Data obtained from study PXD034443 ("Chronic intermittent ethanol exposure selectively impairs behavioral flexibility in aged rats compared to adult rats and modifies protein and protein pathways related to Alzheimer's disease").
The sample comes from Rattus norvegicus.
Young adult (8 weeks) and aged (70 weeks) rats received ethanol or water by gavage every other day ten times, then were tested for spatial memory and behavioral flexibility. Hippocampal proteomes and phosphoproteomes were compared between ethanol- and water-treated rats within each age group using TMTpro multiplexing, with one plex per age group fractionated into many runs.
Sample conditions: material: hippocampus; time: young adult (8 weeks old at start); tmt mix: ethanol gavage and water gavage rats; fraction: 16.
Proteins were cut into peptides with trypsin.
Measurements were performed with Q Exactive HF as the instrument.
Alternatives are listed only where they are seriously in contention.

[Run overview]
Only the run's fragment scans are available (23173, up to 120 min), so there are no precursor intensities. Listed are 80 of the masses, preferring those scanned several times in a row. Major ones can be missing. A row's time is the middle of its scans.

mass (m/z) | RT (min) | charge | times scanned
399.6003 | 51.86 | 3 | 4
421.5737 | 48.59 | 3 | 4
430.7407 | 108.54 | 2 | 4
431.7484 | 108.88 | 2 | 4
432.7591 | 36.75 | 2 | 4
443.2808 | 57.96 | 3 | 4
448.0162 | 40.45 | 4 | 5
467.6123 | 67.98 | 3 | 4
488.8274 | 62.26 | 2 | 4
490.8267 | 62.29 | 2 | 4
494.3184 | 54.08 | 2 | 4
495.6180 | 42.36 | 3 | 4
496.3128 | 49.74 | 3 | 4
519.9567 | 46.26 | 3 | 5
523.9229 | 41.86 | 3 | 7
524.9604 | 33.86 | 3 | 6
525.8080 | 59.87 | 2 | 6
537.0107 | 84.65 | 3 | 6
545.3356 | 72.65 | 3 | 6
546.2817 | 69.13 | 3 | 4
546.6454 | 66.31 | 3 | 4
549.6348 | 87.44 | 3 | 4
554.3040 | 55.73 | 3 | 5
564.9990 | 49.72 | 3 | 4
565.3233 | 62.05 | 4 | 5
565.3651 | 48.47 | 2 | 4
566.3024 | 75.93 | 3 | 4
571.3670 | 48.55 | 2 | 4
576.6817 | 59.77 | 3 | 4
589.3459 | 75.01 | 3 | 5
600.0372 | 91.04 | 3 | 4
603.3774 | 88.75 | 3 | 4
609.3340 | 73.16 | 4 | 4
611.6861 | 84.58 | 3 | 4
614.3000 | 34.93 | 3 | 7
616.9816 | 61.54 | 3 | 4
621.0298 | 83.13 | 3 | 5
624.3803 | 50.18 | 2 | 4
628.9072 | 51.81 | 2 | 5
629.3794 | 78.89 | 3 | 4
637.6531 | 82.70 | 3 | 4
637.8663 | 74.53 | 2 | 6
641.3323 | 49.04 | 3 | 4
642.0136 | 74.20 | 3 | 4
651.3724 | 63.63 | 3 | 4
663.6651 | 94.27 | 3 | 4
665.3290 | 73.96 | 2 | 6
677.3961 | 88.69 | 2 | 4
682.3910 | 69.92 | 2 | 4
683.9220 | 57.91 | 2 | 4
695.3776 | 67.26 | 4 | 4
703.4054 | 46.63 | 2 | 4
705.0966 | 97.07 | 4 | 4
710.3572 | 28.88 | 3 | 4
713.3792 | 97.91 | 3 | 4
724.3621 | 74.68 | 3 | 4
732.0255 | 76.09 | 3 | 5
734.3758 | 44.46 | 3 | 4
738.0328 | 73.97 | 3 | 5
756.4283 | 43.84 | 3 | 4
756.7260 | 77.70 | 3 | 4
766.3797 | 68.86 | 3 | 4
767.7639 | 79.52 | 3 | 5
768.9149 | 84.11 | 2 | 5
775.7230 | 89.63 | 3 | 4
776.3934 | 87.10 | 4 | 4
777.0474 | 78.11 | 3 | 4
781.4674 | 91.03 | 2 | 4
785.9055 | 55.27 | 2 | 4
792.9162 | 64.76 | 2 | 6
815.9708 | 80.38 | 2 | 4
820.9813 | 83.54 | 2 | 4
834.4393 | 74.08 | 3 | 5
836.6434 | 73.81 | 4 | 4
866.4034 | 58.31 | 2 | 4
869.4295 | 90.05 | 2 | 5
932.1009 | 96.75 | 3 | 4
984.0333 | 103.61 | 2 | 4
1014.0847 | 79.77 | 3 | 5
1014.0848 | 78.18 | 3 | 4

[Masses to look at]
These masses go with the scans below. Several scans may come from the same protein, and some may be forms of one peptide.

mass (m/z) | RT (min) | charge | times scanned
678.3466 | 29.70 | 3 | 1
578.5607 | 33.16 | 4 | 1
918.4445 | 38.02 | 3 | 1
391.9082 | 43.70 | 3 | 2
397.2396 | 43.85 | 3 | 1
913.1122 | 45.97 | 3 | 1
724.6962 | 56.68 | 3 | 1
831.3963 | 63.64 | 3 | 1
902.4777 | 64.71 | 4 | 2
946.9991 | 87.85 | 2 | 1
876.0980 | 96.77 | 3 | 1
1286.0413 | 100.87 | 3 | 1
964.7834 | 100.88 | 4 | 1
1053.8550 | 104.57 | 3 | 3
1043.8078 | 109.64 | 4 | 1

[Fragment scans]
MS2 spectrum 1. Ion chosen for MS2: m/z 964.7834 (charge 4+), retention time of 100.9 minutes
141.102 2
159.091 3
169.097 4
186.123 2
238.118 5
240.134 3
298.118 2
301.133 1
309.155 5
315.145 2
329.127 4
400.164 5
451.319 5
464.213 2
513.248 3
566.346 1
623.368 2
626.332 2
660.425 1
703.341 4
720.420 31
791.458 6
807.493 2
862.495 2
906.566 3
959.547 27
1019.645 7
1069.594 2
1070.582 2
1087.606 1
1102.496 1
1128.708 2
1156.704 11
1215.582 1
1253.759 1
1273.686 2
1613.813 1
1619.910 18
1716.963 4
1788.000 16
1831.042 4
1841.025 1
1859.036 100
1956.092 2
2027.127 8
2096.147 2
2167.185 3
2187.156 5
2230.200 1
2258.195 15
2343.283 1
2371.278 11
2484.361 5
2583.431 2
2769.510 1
Suggested sequence: [TMTpro]-LELFVLHPPPGDPAAPAC[Carbamidomethyl]ALLVWQPAAPGDK[TMTpro]
ID confidence: 99%
Other candidates: none close
Source protein: Microtubule-associated protein 1S (Map1s, P0C5W1)
Peak identities: 141.10 int(PA-CO); 159.09 immonium W; 169.10 int(PA); 240.13 int(PAA); 315.15 int(WQ); 329.13 int(PAC[Carbamidomethyl]); 400.16 int(APAC[Carbamidomethyl]); 451.32 y1; 464.21 int(PPPGD); 513.25 int(PAC[Carbamidomethyl]AL); 566.35 y2; 623.37 y3; 626.33 int(PAC[Carbamidomethyl]ALL); 660.43 b3; 720.42 y4; 791.46 y5; 807.49 b4; 862.50 y6; 906.57 b5; 959.55 y7; 1019.65 b6; 1069.59 y8-H2O; 1070.58 y18++; 1087.61 y8; 1128.71 a7; 1156.70 b7; 1253.76 b8; 1273.69 y9; 1619.91 b12; 1716.96 b13; 1788.00 b14; 1831.04 a15; 1841.03 b15-H2O; 1859.04 b15; 1956.09 b16; 2027.13 b17; 2187.16 b18; 2230.20 a19; 2258.20 b19; 2343.28 a20; 2371.28 b20; 2484.36 b21; 2583.43 b22; 2769.51 b23

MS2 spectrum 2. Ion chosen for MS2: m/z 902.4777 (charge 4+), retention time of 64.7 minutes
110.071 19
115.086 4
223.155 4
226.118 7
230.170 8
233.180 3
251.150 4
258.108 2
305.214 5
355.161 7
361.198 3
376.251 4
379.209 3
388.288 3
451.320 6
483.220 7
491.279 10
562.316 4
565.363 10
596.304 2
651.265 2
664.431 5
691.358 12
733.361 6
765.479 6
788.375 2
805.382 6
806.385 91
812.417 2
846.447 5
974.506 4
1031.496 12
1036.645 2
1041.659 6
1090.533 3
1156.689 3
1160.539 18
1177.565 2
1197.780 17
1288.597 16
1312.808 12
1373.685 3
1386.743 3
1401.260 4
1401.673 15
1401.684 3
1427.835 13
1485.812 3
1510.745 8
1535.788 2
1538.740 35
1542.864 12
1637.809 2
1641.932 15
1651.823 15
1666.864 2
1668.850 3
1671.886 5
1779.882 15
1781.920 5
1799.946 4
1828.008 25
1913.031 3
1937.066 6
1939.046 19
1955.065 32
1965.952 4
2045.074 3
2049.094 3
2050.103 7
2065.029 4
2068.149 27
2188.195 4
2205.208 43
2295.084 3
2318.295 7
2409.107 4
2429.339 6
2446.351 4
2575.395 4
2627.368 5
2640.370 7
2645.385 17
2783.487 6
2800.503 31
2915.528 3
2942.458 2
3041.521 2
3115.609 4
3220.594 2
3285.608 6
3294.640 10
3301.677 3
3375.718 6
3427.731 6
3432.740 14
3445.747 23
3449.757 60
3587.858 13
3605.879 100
Suggested sequence: [TMTpro]-ADAEDPQEQIHIQWVDDDK[TMTpro]TVNK[TMTpro]
ID confidence: 99%
Other candidates: none close
Source protein: Zinc finger FYVE domain-containing protein (Zfyve9, A6JYW0)
Peak identities: 110.07 immonium H; 223.16 int(IH-CO); 226.12 int(PQ); 251.15 int(IH); 258.11 int(QE); 305.21 cleaved tag; 355.16 int(PQE); 376.25 b1; 379.21 int(QIH); 451.32 y1; 483.22 int(PQEQ); 491.28 b2; 562.32 b3; 565.36 y2; 596.30 int(PQEQI); 664.43 y3; 691.36 b4; 733.36 int(PQEQIH); 765.48 y4; 788.38 b5-H2O; 806.39 b5; 1031.50 b7; 1090.53 b16++; 1160.54 b8; 1197.78 y5; 1288.60 b9; 1312.81 y6; 1373.69 a10; 1401.26 y18++; 1401.68 b10; 1427.84 y7; 1510.75 a11; 1538.74 b11; 1542.86 y8; 1641.93 y9; 1651.82 b12; 1779.88 b13; 1828.01 y10; 1939.05 y11-NH3; 1965.95 b14; 2065.03 b15; 2188.20 y13-H2O; 2295.08 b17; 2429.34 y15-H2O; 2783.49 y18-H2O

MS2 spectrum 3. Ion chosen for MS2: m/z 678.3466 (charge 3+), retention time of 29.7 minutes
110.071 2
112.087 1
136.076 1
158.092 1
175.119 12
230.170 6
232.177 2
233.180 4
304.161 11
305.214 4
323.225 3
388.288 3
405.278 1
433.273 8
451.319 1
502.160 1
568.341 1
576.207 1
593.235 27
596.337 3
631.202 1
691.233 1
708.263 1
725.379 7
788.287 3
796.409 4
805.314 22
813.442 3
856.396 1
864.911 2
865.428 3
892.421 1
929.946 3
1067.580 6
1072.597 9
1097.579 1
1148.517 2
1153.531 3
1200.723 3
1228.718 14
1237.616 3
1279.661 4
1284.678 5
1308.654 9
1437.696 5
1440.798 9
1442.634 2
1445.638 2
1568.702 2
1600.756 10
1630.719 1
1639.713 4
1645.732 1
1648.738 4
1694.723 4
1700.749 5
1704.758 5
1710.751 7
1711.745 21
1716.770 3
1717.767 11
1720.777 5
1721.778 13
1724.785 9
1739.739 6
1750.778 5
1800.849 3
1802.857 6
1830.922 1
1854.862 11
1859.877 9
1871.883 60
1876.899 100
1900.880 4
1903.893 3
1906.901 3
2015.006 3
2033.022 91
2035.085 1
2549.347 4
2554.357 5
Suggested sequence: [TMTpro]-QYEAK[TMTpro]PDC[Carbamidomethyl]EER
ID confidence: 99%
Other candidates: none close
Source protein: Ras-specific guanine nucleotide-releasing factor 1 (Rasgrf1, P28818)
Peak identities: 112.09 immonium R-NH3; 136.08 immonium Y; 158.09 y1-NH3; 175.12 y1; 304.16 y2; 305.21 cleaved tag; 405.28 a1; 433.27 b1; 502.16 int(PDC[Carbamidomethyl]E); 568.34 a2; 576.21 y4-NH3; 593.24 y4; 596.34 b2; 631.20 int(PDC[Carbamidomethyl]EE); 691.23 y5-NH3; 708.26 y5; 725.38 b3; 788.29 y6-NH3; 796.41 b4; 805.31 y6; 1200.72 a5; 1228.72 b5; 1237.62 y7; 1308.65 y8; 1437.70 y9; 1440.80 b7; 1600.76 y10; 2033.02 prec

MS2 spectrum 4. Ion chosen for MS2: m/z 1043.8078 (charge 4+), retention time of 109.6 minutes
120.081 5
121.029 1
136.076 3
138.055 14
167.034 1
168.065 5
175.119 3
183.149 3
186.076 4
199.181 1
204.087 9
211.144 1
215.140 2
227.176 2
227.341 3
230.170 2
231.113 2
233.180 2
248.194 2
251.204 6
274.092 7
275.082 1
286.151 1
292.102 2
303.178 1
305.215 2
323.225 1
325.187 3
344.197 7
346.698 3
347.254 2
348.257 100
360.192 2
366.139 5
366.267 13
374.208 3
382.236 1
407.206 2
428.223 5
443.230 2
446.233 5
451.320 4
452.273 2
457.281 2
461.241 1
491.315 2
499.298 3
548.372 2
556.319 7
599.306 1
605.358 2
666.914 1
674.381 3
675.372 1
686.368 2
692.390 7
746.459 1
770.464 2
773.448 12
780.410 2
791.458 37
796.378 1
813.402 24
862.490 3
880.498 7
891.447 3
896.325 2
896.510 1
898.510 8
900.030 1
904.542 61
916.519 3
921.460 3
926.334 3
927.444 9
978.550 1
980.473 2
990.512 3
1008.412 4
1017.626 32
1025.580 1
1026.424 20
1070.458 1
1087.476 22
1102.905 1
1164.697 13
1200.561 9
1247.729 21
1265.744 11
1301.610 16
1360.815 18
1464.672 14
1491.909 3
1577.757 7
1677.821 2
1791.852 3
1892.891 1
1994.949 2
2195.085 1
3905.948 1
Suggested sequence: [TMTpro]-SVNSVLLFTILNPIYSITTDVLYTIC[Carbamidomethyl]NPC[Carbamidomethyl]GPVQR
ID confidence: 99%
Other candidates: none close
Source protein: Heterogeneous nuclear ribonucleoprotein L (Hnrnpl, F1LQ48)
Peak identities: 120.08 immonium F; 136.08 immonium Y; 175.12 y1; 183.15 int(PI-CO); 199.18 int(LL-CO); 211.14 int(PI); 215.14 int(TI); 227.18 int(LL); 275.08 int(C[Carbamidomethyl]N); 286.15 y2-NH3; 303.18 y2; 305.22 cleaved tag; 325.19 int(LNP); 374.21 int(PIY); 407.21 y7++; 461.24 int(PIYS); 491.32 b2; 499.30 y4; 556.32 y5; 605.36 b3; 674.38 b4-H2O; 675.37 int(PIYSIT); 692.39 b4; 773.45 b5-H2O; 791.46 b5; 796.38 y7-NH3; 813.40 y7; 904.54 b6; 927.44 y8; 1017.63 b7; 1070.46 y9-NH3; 1087.48 y9; 1164.70 b8; 1200.56 y10; 1247.73 b9-H2O; 1265.74 b9; 1301.61 y11; 1360.82 b10-H2O; 1464.67 y12; 1491.91 b11; 1577.76 y13; 1791.85 y15; 1892.89 y16

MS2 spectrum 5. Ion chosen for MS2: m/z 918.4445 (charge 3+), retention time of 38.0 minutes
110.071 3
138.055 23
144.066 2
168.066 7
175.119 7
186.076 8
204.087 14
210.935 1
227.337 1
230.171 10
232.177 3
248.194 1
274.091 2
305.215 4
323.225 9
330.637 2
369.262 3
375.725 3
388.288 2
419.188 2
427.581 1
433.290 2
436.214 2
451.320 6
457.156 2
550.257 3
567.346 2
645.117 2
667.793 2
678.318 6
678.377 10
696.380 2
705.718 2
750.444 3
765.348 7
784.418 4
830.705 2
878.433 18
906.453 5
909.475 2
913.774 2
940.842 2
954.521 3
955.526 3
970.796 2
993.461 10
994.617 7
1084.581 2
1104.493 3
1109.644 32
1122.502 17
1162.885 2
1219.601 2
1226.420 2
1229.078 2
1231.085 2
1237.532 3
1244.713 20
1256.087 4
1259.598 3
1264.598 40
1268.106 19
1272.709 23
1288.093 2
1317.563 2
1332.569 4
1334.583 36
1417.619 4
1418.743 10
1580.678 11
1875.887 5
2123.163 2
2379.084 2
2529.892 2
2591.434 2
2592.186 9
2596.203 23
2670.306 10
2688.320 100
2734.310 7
Suggested sequence: [TMTpro]-K[TMTpro]QEDYM[Oxidation]PDEDLSGANSSSR
ID confidence: 99%
Other candidates: none close
Source protein: Zinc finger FYVE domain-containing protein (Zfyve9, A6JYW0)
Peak identities: 175.12 y1; 305.22 cleaved tag; 369.26 b1++; 419.19 y4-NH3; 433.29 b2++; 436.21 y4; 457.16 int(PDED); 550.26 y5; 667.79 y13++; 678.32 y7; 765.35 y8; 878.43 y9; 993.46 y10; 994.62 b3; 1104.49 y11-H2O; 1109.64 b4; 1122.50 y11; 1237.53 y12; 1244.71 a5; 1272.71 b5; 1317.56 y13-NH3; 1334.58 y13; 1417.62 y14-CH4SO; 1580.68 y15-CH4SO; 1875.89 b10

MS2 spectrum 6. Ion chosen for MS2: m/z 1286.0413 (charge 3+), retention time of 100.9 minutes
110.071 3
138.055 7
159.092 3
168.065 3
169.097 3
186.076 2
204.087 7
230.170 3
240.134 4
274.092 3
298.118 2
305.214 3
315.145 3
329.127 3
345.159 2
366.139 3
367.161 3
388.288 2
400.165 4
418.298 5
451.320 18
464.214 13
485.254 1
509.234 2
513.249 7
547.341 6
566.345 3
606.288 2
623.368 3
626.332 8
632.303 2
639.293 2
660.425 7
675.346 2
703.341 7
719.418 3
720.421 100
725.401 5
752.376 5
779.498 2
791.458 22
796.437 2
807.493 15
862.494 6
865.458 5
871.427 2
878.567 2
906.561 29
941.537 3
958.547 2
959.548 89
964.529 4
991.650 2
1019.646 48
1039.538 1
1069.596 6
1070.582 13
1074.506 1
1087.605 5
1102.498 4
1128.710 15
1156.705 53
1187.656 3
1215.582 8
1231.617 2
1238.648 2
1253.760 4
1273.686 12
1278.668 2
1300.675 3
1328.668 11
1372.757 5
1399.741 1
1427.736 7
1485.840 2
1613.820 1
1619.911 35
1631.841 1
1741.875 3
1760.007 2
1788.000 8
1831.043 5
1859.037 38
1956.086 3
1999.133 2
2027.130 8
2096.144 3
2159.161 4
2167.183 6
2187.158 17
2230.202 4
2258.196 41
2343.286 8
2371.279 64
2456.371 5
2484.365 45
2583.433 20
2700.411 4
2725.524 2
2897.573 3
Same neutral mass as scan 1, at another charge and at about the same time. The peaks in common include scan 1's y3, y4, y5, y6, y7, y8, y9 and y18++.
Suggested sequence: [TMTpro]-LELFVLHPPPGDPAAPAC[Carbamidomethyl]ALLVWQPAAPGDK[TMTpro]
ID confidence: 99%
Other candidates: none close
Source protein: Microtubule-associated protein 1S (Map1s, P0C5W1)
Peak identities: 110.07 immonium H; 159.09 immonium W; 169.10 int(PA); 240.13 int(PAA); 305.21 cleaved tag; 315.15 int(WQ); 329.13 int(PAC[Carbamidomethyl]); 345.16 int(C[Carbamidomethyl]AL); 367.16 int(PPGD); 400.17 int(APAC[Carbamidomethyl]); 418.30 b1; 451.32 y1; 464.21 int(PPPGD); 509.23 int(PGDPAA); 513.25 int(PAC[Carbamidomethyl]AL); 547.34 b2; 566.35 y2; 623.37 y3; 626.33 int(PAC[Carbamidomethyl]ALL); 660.43 b3; 720.42 y4; 779.50 a4; 791.46 y5; 807.49 b4; 862.49 y6; 878.57 a5; 906.56 b5; 941.54 y7-H2O; 959.55 y7; 991.65 a6; 1019.65 b6; 1069.60 y8-H2O; 1070.58 y18++; 1087.61 y8; 1128.71 a7; 1156.71 b7; 1253.76 b8; 1273.69 y9; 1372.76 y10; 1485.84 y11; 1619.91 b12; 1760.01 a14; 1788.00 b14; 1831.04 a15; 1859.04 b15; 1956.09 b16; 1999.13 a17; 2027.13 b17; 2159.16 a18; 2187.16 b18; 2230.20 a19; 2258.20 b19; 2343.29 a20; 2371.28 b20; 2456.37 a21; 2484.37 b21; 2583.43 b22; 2700.41 y24; 2897.57 b24

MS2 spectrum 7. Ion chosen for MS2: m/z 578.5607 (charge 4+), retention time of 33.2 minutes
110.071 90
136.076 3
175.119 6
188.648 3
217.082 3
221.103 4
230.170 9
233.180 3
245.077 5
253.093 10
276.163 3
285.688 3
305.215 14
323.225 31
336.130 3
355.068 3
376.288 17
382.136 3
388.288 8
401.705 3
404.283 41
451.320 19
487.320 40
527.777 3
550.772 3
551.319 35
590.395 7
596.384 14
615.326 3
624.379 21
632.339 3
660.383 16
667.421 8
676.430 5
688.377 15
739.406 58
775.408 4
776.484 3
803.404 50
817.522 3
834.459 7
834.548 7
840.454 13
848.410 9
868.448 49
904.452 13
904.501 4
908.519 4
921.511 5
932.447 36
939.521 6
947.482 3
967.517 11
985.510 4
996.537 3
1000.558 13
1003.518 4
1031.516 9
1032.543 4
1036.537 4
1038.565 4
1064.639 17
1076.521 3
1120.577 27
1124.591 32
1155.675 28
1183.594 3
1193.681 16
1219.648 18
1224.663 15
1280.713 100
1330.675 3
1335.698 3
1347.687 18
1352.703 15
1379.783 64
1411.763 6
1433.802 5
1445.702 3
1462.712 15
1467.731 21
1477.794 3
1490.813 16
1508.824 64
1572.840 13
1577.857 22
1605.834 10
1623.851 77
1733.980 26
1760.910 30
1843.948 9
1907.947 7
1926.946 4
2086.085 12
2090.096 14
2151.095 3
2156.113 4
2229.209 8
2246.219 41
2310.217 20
Suggested sequence: [TMTpro]-VM[Oxidation]HDEVSETENIRK[TMTpro]
ID confidence: 99%
Other candidates: none close
Source protein: Ras-specific guanine nucleotide-releasing factor 1 (Rasgrf1, P28818)
Peak identities: 110.07 immonium H; 217.08 int(SE); 245.08 int(DE); 253.09 int(HD); 305.22 cleaved tag; 376.29 a1; 382.14 int(HDE); 404.28 b1; 451.32 y1; 487.32 b2-CH4SO; 550.77 b7-H2O++; 551.32 b2; 590.40 y2-NH3; 624.38 b3-CH4SO; 660.38 a3; 688.38 b3; 739.41 b4-CH4SO; 775.41 a4; 803.40 b4; 817.52 y4-NH3; 834.55 y4; 868.45 b5-CH4SO; 904.45 a5; 932.45 b5; 967.52 b6-CH4SO; 1003.52 a6; 1031.52 b6; 1064.64 y6; 1183.59 b8-CH4SO; 1193.68 y7; 1280.71 y8; 1379.78 y9; 1490.81 y10-H2O; 1508.82 y10; 1605.83 y11-H2O; 1623.85 y11; 1760.91 y12; 1843.95 y13-CH4SO; 1907.95 y13

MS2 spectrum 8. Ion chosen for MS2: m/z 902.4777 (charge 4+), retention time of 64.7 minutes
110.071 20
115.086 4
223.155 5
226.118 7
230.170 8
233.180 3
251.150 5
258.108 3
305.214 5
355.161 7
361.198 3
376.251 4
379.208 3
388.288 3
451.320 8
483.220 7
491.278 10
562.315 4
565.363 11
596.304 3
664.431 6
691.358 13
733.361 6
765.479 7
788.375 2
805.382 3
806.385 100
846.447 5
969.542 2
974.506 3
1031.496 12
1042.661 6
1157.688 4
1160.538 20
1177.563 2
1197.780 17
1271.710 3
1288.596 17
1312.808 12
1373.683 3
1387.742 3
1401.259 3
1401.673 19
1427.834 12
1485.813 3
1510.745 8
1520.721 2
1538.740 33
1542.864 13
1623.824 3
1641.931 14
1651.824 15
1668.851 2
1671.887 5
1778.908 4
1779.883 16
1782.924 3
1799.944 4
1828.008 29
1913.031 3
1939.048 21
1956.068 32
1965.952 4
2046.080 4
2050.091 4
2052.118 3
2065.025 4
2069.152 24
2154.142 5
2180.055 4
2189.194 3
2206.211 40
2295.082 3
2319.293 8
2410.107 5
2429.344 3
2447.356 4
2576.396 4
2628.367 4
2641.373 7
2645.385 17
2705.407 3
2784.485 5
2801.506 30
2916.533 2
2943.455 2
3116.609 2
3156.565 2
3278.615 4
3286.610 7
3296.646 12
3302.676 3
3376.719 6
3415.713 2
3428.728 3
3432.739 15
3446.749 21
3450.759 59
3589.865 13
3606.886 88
Same precursor as scan 2 and at about the same time. Recurring here: that scan's y4, y5, y6, y7, y8, y9, y10 and y18++.
Suggested sequence: [TMTpro]-ADAEDPQEQIHIQWVDDDK[TMTpro]TVNK[TMTpro]
ID confidence: 99%
Other candidates: none close
Source protein: Zinc finger FYVE domain-containing protein (Zfyve9, A6JYW0)
Peak identities: 110.07 immonium H; 223.16 int(IH-CO); 226.12 int(PQ); 251.15 int(IH); 258.11 int(QE); 305.21 cleaved tag; 355.16 int(PQE); 376.25 b1; 379.21 int(QIH); 451.32 y1; 483.22 int(PQEQ); 491.28 b2; 562.32 b3; 565.36 y2; 596.30 int(PQEQI); 664.43 y3; 691.36 b4; 733.36 int(PQEQIH); 765.48 y4; 788.38 b5-H2O; 806.39 b5; 1031.50 b7; 1160.54 b8; 1197.78 y5; 1288.60 b9; 1312.81 y6; 1373.68 a10; 1401.26 y18++; 1401.67 b10; 1427.83 y7; 1510.75 a11; 1520.72 b11-H2O; 1538.74 b11; 1542.86 y8; 1623.82 a12; 1641.93 y9; 1651.82 b12; 1779.88 b13; 1828.01 y10; 1939.05 y11-NH3; 1956.07 y11; 1965.95 b14; 2052.12 y12-NH3; 2065.03 b15; 2069.15 y12; 2180.06 b16; 2189.19 y13-NH3; 2206.21 y13; 2295.08 b17; 2319.29 y14; 2410.11 b18; 2429.34 y15-H2O; 2447.36 y15; 2576.40 y16; 2784.49 y18-NH3; 2801.51 y18; 2916.53 y19; 2943.46 b20; 3116.61 y21; 3156.57 b22; 3606.89 prec

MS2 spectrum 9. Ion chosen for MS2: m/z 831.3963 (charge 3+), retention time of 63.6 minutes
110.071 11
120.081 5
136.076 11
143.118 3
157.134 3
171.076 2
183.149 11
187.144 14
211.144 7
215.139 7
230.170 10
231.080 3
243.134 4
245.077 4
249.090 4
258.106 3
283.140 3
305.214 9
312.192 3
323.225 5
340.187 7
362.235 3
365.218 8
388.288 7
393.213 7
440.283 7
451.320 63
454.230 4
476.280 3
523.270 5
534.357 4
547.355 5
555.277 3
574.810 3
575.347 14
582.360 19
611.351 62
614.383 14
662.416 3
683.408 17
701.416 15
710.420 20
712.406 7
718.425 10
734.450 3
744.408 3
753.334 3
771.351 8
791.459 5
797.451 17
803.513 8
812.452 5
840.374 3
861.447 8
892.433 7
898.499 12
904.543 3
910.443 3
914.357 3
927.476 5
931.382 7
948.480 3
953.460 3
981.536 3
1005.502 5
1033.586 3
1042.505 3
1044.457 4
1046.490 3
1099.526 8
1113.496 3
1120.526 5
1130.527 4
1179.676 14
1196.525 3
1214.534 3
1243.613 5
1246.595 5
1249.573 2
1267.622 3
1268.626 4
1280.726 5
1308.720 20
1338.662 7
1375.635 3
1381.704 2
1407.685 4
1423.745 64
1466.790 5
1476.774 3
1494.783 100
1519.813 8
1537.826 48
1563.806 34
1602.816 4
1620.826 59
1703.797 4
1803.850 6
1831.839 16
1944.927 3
Suggested sequence: QPAIMPGQSYGLEDGSC[Carbamidomethyl]SYK[TMTpro]
ID confidence: 99%
Other candidates: none close
Source protein: Heterogeneous nuclear ribonucleoprotein L (Hnrnpl, F1LQ48)
Peak identities: 136.08 immonium Y; 305.21 cleaved tag; 393.21 b4-NH3; 451.32 y1; 523.27 b5-H2O; 614.38 y2; 683.41 y3-H2O; 701.42 y3; 861.45 y4; 892.43 b9-H2O; 910.44 b9; 948.48 y5; 1005.50 y6; 1113.50 b11-NH3; 1120.53 y7; 1130.53 b11; 1243.61 b12; 1246.60 prec++; 1249.57 y8

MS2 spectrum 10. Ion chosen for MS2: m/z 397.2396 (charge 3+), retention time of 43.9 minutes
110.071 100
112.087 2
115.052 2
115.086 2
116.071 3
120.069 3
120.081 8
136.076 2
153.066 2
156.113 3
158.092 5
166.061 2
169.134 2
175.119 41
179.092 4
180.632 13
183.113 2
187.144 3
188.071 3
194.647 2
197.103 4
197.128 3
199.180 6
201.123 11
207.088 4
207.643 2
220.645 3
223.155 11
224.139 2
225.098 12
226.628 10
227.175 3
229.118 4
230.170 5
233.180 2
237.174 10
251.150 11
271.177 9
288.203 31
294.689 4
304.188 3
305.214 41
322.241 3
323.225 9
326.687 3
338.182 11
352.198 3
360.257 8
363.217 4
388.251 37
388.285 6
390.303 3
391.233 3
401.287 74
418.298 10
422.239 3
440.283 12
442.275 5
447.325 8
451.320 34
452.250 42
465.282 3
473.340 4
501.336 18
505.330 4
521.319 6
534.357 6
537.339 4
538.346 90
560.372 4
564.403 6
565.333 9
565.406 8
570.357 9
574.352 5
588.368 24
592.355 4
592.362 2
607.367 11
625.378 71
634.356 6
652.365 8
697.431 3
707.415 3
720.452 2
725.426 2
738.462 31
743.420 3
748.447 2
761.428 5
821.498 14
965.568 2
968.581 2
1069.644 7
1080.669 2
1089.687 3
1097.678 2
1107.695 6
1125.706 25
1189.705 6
Suggested sequence: [TMTpro]-M[Oxidation]ISHIIR
ID confidence: 99%
Other candidates: none close
Source protein: Ras-specific guanine nucleotide-releasing factor 1 (Rasgrf1, P28818) (or a close relative)
Peak identities: 110.07 immonium H; 112.09 immonium R-NH3; 158.09 y1-NH3; 175.12 y1; 183.11 int(IS-H2O); 197.10 int(SH-CO); 199.18 int(II-CO); 201.12 int(IS); 207.09 int(SH-H2O); 223.16 int(HI-CO); 225.10 int(SH); 227.18 int(II); 251.15 int(HI); 271.18 y2-NH3; 288.20 y2; 304.19 y5-H2O++; 305.21 cleaved tag; 338.18 int(ISH); 391.23 prec-H2O+++; 401.29 y3; 452.25 b1; 501.34 b2-CH4SO; 521.32 y4-NH3; 537.34 a2; 538.35 y4; 565.33 b2; 588.37 b3-CH4SO; 607.37 y5-H2O; 625.38 y5; 634.36 b3-H2O; 652.37 b3; 720.45 y6-H2O; 725.43 b4-CH4SO; 738.46 y6; 1189.71 prec

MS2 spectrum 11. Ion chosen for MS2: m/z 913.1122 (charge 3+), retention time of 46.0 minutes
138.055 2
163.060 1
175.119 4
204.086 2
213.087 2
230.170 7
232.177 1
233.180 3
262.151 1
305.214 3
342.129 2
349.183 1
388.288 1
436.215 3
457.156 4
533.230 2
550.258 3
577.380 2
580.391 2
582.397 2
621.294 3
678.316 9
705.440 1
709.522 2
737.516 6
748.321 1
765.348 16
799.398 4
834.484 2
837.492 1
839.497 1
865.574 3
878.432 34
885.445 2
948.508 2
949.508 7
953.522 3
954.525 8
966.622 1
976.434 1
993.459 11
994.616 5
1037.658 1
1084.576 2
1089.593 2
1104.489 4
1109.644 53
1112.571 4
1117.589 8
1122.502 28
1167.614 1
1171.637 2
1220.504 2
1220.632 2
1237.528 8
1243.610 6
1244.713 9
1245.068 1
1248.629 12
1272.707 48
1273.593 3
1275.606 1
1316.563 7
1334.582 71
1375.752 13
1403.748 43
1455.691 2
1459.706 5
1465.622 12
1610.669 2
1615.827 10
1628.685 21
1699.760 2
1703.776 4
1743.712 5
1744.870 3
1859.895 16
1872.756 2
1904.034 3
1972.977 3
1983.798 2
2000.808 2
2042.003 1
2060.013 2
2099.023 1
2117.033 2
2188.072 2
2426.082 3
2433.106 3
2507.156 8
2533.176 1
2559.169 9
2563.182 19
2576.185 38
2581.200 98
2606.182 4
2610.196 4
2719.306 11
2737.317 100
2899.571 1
Relative to scan 5, this peptide measures about 16.00 Da lighter. The peaks in common include scan 5's y5, y7, y8, y9, y10, y11, y12 and y13. Shifted by that mass: scan 5's b10 to 1859.90.
Suggested sequence: [TMTpro]-K[TMTpro]QEDYMPDEDLSGANSSSR
ID confidence: 99%
Other candidates: none close
Source protein: Zinc finger FYVE domain-containing protein (Zfyve9, A6JYW0)
Peak identities: 175.12 y1; 213.09 int(PD); 262.15 y2; 305.21 cleaved tag; 342.13 int(PDE); 349.18 y3; 436.22 y4; 457.16 int(PDED); 533.23 y5-NH3; 550.26 y5; 621.29 y6; 678.32 y7; 709.52 a1; 737.52 b1; 748.32 y8-NH3; 765.35 y8; 865.57 b2; 878.43 y9; 966.62 a3; 976.43 y10-NH3; 993.46 y10; 994.62 b3; 1104.49 y11-H2O; 1109.64 b4; 1122.50 y11; 1220.50 y12-NH3; 1237.53 y12; 1244.71 a5; 1272.71 b5; 1273.59 b18-NH3++; 1316.56 y13-H2O; 1334.58 y13; 1375.75 a6; 1403.75 b6; 1465.62 y14; 1610.67 y15-H2O; 1615.83 b8; 1628.69 y15; 1743.71 y16; 1744.87 b9; 1859.90 b10; 1872.76 y17; 1972.98 b11; 1983.80 y18-NH3; 2000.81 y18; 2042.00 b12-H2O; 2060.01 b12; 2099.02 b13-H2O; 2117.03 b13; 2188.07 b14; 2737.32 prec

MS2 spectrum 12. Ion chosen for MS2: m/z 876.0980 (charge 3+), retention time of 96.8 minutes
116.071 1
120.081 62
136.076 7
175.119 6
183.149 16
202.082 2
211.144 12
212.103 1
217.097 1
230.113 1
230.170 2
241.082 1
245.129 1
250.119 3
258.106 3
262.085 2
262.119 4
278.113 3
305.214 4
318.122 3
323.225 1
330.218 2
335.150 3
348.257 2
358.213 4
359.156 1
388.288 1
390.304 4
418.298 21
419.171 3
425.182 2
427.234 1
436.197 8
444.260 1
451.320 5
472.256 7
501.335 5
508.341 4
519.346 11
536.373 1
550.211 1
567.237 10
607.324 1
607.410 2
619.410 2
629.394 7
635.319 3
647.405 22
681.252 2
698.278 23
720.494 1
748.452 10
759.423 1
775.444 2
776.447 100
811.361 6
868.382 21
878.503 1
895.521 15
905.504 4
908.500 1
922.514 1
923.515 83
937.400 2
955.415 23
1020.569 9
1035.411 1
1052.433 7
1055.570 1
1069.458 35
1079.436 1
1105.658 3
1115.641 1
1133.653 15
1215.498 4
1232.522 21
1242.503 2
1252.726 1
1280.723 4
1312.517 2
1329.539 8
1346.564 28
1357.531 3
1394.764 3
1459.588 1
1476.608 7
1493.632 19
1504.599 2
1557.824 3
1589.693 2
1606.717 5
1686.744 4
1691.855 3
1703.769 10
Suggested sequence: [TMTpro]-ITQEFPLFNYNSGIMMTC[Carbamidomethyl]R
ID confidence: 99%
Other candidates: none close
Source protein: Ras-specific guanine nucleotide-releasing factor 1 (Rasgrf1, P28818)
Peak identities: 120.08 immonium F; 136.08 immonium Y; 175.12 y1; 183.15 int(PL-CO); 202.08 int(NS); 211.14 int(PL); 212.10 int(TQ-H2O); 230.11 int(TQ); 245.13 int(FP); 250.12 int(NY-CO); 258.11 int(QE); 262.09 int(TC[Carbamidomethyl]); 262.12 int(FN); 278.11 int(NY); 305.21 cleaved tag; 318.12 y2-NH3; 335.15 y2; 358.21 int(FPL); 359.16 int(TQE); 390.30 a1; 418.30 b1; 419.17 y3-NH3; 425.18 int(FNY); 436.20 y3; 472.26 int(PLFN); 501.34 b2-H2O; 519.35 b2; 550.21 y4-NH3; 567.24 y4; 619.41 a3; 629.39 b3-H2O; 635.32 int(PLFNY); 647.41 b3; 681.25 y5-NH3; 698.28 y5; 748.45 a4; 759.42 b4-NH3; 776.45 b4; 811.36 y6; 868.38 y7; 895.52 a5; 905.50 b5-H2O; 923.52 b5; 937.40 y8-H2O; 955.42 y8; 1020.57 b6; 1052.43 y9-NH3; 1069.46 y9; 1105.66 a7; 1115.64 b7-H2O; 1133.65 b7; 1215.50 y10-NH3; 1232.52 y10; 1252.73 a8; 1280.72 b8; 1329.54 y11-NH3; 1346.56 y11; 1394.76 b9; 1476.61 y12-NH3; 1493.63 y12; 1557.82 b10; 1589.69 y13-NH3; 1606.72 y13; 1686.74 y14-NH3; 1703.77 y14

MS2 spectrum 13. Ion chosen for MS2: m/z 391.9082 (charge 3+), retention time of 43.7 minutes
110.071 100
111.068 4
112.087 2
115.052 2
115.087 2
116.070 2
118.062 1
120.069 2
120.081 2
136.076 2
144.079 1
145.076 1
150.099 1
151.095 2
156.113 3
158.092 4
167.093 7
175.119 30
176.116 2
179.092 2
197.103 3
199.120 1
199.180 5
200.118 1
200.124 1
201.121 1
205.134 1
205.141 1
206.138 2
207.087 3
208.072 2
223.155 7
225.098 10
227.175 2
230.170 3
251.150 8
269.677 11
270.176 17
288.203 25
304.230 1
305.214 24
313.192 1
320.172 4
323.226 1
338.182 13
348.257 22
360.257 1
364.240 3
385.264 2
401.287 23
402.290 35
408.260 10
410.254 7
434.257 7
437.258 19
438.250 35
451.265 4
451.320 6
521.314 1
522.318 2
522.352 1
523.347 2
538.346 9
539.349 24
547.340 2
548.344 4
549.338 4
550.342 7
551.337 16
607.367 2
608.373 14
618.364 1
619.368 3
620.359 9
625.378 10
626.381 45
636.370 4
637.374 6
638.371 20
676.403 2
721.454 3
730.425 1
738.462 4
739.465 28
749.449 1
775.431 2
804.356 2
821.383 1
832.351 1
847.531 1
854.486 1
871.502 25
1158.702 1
Against scan 10, the neutral mass is about 15.99 Da lighter. Shared peaks include that scan's y1, y2, y3, y4, y5 and y6. Moved by the same mass: scan 10's b2 to 549.34, b3 to 636.37.
Suggested sequence: [TMTpro]-MISHIIR
ID confidence: 99%
Other candidates: none close
Source protein: Ras-specific guanine nucleotide-releasing factor 1 (Rasgrf1, P28818) (or a close relative)
Peak identities: 110.07 immonium H; 112.09 immonium R-NH3; 158.09 y1-NH3; 175.12 y1; 269.68 y4++; 288.20 y2; 305.21 cleaved tag; 313.19 y5++; 320.17 int(ISH-H2O); 338.18 int(ISH); 401.29 y3; 408.26 a1; 451.27 int(ISHI); 521.31 y4-NH3; 538.35 y4; 549.34 b2; 607.37 y5-H2O; 608.37 a3; 618.36 b3-H2O; 625.38 y5; 636.37 b3; 738.46 y6

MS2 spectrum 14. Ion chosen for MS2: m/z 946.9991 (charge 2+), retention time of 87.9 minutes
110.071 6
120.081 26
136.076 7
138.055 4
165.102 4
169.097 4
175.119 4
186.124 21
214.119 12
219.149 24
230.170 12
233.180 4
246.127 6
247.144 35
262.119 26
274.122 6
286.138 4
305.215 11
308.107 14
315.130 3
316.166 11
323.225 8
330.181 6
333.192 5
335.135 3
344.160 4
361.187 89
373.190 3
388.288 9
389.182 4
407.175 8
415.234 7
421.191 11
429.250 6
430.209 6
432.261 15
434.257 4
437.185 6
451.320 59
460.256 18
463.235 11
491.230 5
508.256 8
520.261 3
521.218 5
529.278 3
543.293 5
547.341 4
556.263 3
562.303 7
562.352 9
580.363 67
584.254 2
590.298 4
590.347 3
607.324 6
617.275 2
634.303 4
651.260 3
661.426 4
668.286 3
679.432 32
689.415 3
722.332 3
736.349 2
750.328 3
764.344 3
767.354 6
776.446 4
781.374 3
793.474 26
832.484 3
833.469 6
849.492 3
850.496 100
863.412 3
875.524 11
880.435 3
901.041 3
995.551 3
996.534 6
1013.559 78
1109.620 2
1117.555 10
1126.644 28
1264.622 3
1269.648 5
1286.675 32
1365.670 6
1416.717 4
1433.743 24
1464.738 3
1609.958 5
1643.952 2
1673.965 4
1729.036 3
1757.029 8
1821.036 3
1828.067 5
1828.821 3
Suggested sequence: VFNVFC[Carbamidomethyl]LYGNVEK[TMTpro]
ID confidence: 99%
Other candidates: none close
Source protein: Heterogeneous nuclear ribonucleoprotein L (Hnrnpl, F1LQ48)
Peak identities: 120.08 immonium F; 136.08 immonium Y; 186.12 int(NV-CO); 214.12 int(NV); 219.15 a2; 246.13 int(C[Carbamidomethyl]L-CO); 247.14 b2; 262.12 int(FN); 274.12 int(C[Carbamidomethyl]L); 305.22 cleaved tag; 308.11 int(FC[Carbamidomethyl]); 333.19 a3; 335.14 int(YGN); 344.16 b3-NH3; 361.19 b3; 407.18 int(VFC[Carbamidomethyl]); 421.19 int(FC[Carbamidomethyl]L); 432.26 a4; 437.19 int(C[Carbamidomethyl]LY); 451.32 y1; 460.26 b4; 508.26 int(FNVF); 520.26 int(VFC[Carbamidomethyl]L); 521.22 int(NVFC[Carbamidomethyl]); 562.35 y2-H2O; 580.36 y2; 584.25 int(FC[Carbamidomethyl]LY); 590.30 b5-NH3; 607.32 b5; 661.43 y3-H2O; 679.43 y3; 750.33 b6-NH3; 767.35 b6; 776.45 y4-NH3; 793.47 y4; 832.48 y5-H2O; 833.47 y5-NH3; 850.50 y5; 863.41 b7-NH3; 880.44 b7; 995.55 y6-H2O; 996.53 y6-NH3; 1013.56 y6; 1109.62 y7-NH3; 1126.64 y7; 1269.65 y8-NH3; 1286.68 y8; 1416.72 y9-NH3; 1433.74 y9

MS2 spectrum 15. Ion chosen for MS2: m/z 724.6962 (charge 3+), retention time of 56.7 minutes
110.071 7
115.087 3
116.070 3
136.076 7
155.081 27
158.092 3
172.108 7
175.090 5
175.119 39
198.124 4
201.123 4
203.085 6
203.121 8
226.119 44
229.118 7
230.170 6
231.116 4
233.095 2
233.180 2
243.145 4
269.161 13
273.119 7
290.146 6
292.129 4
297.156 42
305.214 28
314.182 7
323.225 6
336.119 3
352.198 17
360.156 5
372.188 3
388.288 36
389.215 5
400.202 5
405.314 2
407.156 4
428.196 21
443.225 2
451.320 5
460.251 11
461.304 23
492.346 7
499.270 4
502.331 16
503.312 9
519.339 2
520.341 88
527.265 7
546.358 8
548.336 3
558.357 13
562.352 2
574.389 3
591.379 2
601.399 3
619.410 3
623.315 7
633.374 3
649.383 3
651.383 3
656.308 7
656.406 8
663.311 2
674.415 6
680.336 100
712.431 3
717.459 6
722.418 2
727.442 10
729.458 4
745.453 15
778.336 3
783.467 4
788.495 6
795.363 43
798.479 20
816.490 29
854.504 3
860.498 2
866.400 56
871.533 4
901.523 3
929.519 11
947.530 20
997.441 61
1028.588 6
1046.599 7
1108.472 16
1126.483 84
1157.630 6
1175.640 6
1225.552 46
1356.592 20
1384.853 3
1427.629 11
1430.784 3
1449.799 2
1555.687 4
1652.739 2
Suggested sequence: SK[TMTpro]PGAAMVEMADGYAVDR
ID confidence: 99%
Other candidates: none close
Source protein: Heterogeneous nuclear ribonucleoprotein L (Hnrnpl, F1LQ48)
Peak identities: 136.08 immonium Y; 155.08 int(PG); 158.09 y1-NH3; 175.09 int(AM-CO); 175.12 y1; 201.12 int(VE-CO); 203.09 int(AM); 203.12 int(MV-CO); 226.12 int(PGA); 229.12 int(VE); 231.12 int(MV); 273.12 y2-NH3; 290.15 y2; 292.13 int(GYA); 297.16 int(PGAA); 305.21 cleaved tag; 336.12 int(DGY); 360.16 int(MVE); 372.19 y3-NH3; 389.22 y3; 407.16 int(ADGY); 428.20 int(PGAAM); 443.23 y4-NH3; 460.25 y4; 492.35 a2; 502.33 b2-H2O; 503.31 b2-NH3; 520.34 b2; 527.27 int(PGAAMV); 623.32 y5; 656.41 b4-H2O; 663.31 y6-NH3; 674.42 b4; 680.34 y6; 717.46 a5; 727.44 b5-H2O; 745.45 b5; 788.50 a6; 795.36 y7; 798.48 b6-H2O; 816.49 b6; 866.40 y8; 929.52 b7-H2O; 947.53 b7; 997.44 y9; 1028.59 b8-H2O; 1046.60 b8; 1108.47 y10-H2O; 1126.48 y10; 1157.63 b9-H2O; 1175.64 b9; 1225.55 y11; 1356.59 y12; 1427.63 y13; 1555.69 y15; 1652.74 y16

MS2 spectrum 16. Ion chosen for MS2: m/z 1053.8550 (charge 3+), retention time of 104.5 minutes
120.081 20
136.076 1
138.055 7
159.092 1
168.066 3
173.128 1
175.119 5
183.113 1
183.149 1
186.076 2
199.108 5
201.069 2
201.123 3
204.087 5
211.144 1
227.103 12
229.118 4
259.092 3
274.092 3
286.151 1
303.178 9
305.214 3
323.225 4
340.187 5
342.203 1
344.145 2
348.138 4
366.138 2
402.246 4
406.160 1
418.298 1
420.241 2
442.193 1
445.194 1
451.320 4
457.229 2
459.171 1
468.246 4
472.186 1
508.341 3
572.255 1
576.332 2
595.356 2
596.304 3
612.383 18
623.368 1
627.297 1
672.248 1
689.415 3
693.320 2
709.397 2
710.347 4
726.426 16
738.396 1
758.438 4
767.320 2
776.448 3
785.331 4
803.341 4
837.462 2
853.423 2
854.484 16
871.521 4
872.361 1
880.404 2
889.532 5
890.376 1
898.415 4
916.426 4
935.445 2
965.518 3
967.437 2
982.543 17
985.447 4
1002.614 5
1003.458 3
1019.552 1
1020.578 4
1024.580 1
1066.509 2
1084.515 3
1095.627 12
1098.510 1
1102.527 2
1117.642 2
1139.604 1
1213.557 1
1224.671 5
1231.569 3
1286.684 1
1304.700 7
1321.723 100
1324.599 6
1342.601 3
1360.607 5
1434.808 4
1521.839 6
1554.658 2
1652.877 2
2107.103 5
Suggested sequence: [TMTpro]-N[Deamidated]GVISLIDC[Carbamidomethyl]TLLDDPENMDDDGK[TMTpro] picked at isotope +1
ID confidence: 90%
Other candidates: none close
Source protein: Ras-specific guanine nucleotide-releasing factor 1 (Rasgrf1, P28818)
Peak identities: 305.21 cleaved tag; 420.24 b1; 451.32 y1; 508.34 y2; 576.33 b3; 623.37 y3; 689.42 b4; 738.40 y4; 758.44 b5-H2O; 776.45 b5; 853.42 y5; 871.52 b6-H2O; 889.53 b6; 967.44 y6-NH3; 1002.61 b7; 1098.51 y7; 1117.64 b8; 1324.60 y9; 1554.66 y11

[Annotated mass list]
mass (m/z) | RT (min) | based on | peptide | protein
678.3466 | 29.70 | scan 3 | [TMTpro]-QYEAK[TMTpro]PDC[Carbamidomethyl]EER | Rasgrf1
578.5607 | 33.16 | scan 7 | [TMTpro]-VM[Oxidation]HDEVSETENIRK[TMTpro] | Rasgrf1
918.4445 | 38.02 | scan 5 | [TMTpro]-K[TMTpro]QEDYM[Oxidation]PDEDLSGANSSSR | Zfyve9
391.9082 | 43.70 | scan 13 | [TMTpro]-MISHIIR | Rasgrf1 (or a close relative)
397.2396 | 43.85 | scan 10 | [TMTpro]-M[Oxidation]ISHIIR | Rasgrf1 (or a close relative)
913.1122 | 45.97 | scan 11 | [TMTpro]-K[TMTpro]QEDYMPDEDLSGANSSSR | Zfyve9
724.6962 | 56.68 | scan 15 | SK[TMTpro]PGAAMVEMADGYAVDR | Hnrnpl
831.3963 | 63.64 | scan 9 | QPAIMPGQSYGLEDGSC[Carbamidomethyl]SYK[TMTpro] | Hnrnpl
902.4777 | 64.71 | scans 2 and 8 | [TMTpro]-ADAEDPQEQIHIQWVDDDK[TMTpro]TVNK[TMTpro] | Zfyve9
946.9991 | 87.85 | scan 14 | VFNVFC[Carbamidomethyl]LYGNVEK[TMTpro] | Hnrnpl
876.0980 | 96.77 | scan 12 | [TMTpro]-ITQEFPLFNYNSGIMMTC[Carbamidomethyl]R | Rasgrf1
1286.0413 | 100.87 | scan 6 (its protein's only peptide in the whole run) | [TMTpro]-LELFVLHPPPGDPAAPAC[Carbamidomethyl]ALLVWQPAAPGDK[TMTpro] | Map1s (rests on one peptide)
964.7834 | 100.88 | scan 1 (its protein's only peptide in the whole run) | [TMTpro]-LELFVLHPPPGDPAAPAC[Carbamidomethyl]ALLVWQPAAPGDK[TMTpro] | Map1s (rests on one peptide)
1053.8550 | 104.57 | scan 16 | [TMTpro]-N[Deamidated]GVISLIDC[Carbamidomethyl]TLLDDPENMDDDGK[TMTpro] picked at isotope +1 | Rasgrf1
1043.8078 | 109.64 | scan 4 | [TMTpro]-SVNSVLLFTILNPIYSITTDVLYTIC[Carbamidomethyl]NPC[Carbamidomethyl]GPVQR | Hnrnpl

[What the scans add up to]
- Scans 2, 5, 8 and 11: 2 peptides of Zinc finger FYVE domain-containing protein (Zfyve9, A6JYW0). These scans cover residues 280-298 and 1228-1250 of its 1398 residues.
- Scans 3, 7, 10, 12, 13 and 16: 5 peptides of Ras-specific guanine nucleotide-releasing factor 1 (Rasgrf1, P28818). These scans cover residues 362-372, 422-435, 515-537, 843-861 and 1191-1197 of its 1244 residues. 1 of the peptides could also come from a close relative.
- Scans 4, 9, 14 and 15: 4 peptides of Heterogeneous nuclear ribonucleoprotein L (Hnrnpl, F1LQ48). These scans cover residues 187-220, 433-445, 451-468 and 490-509 of its 623 residues.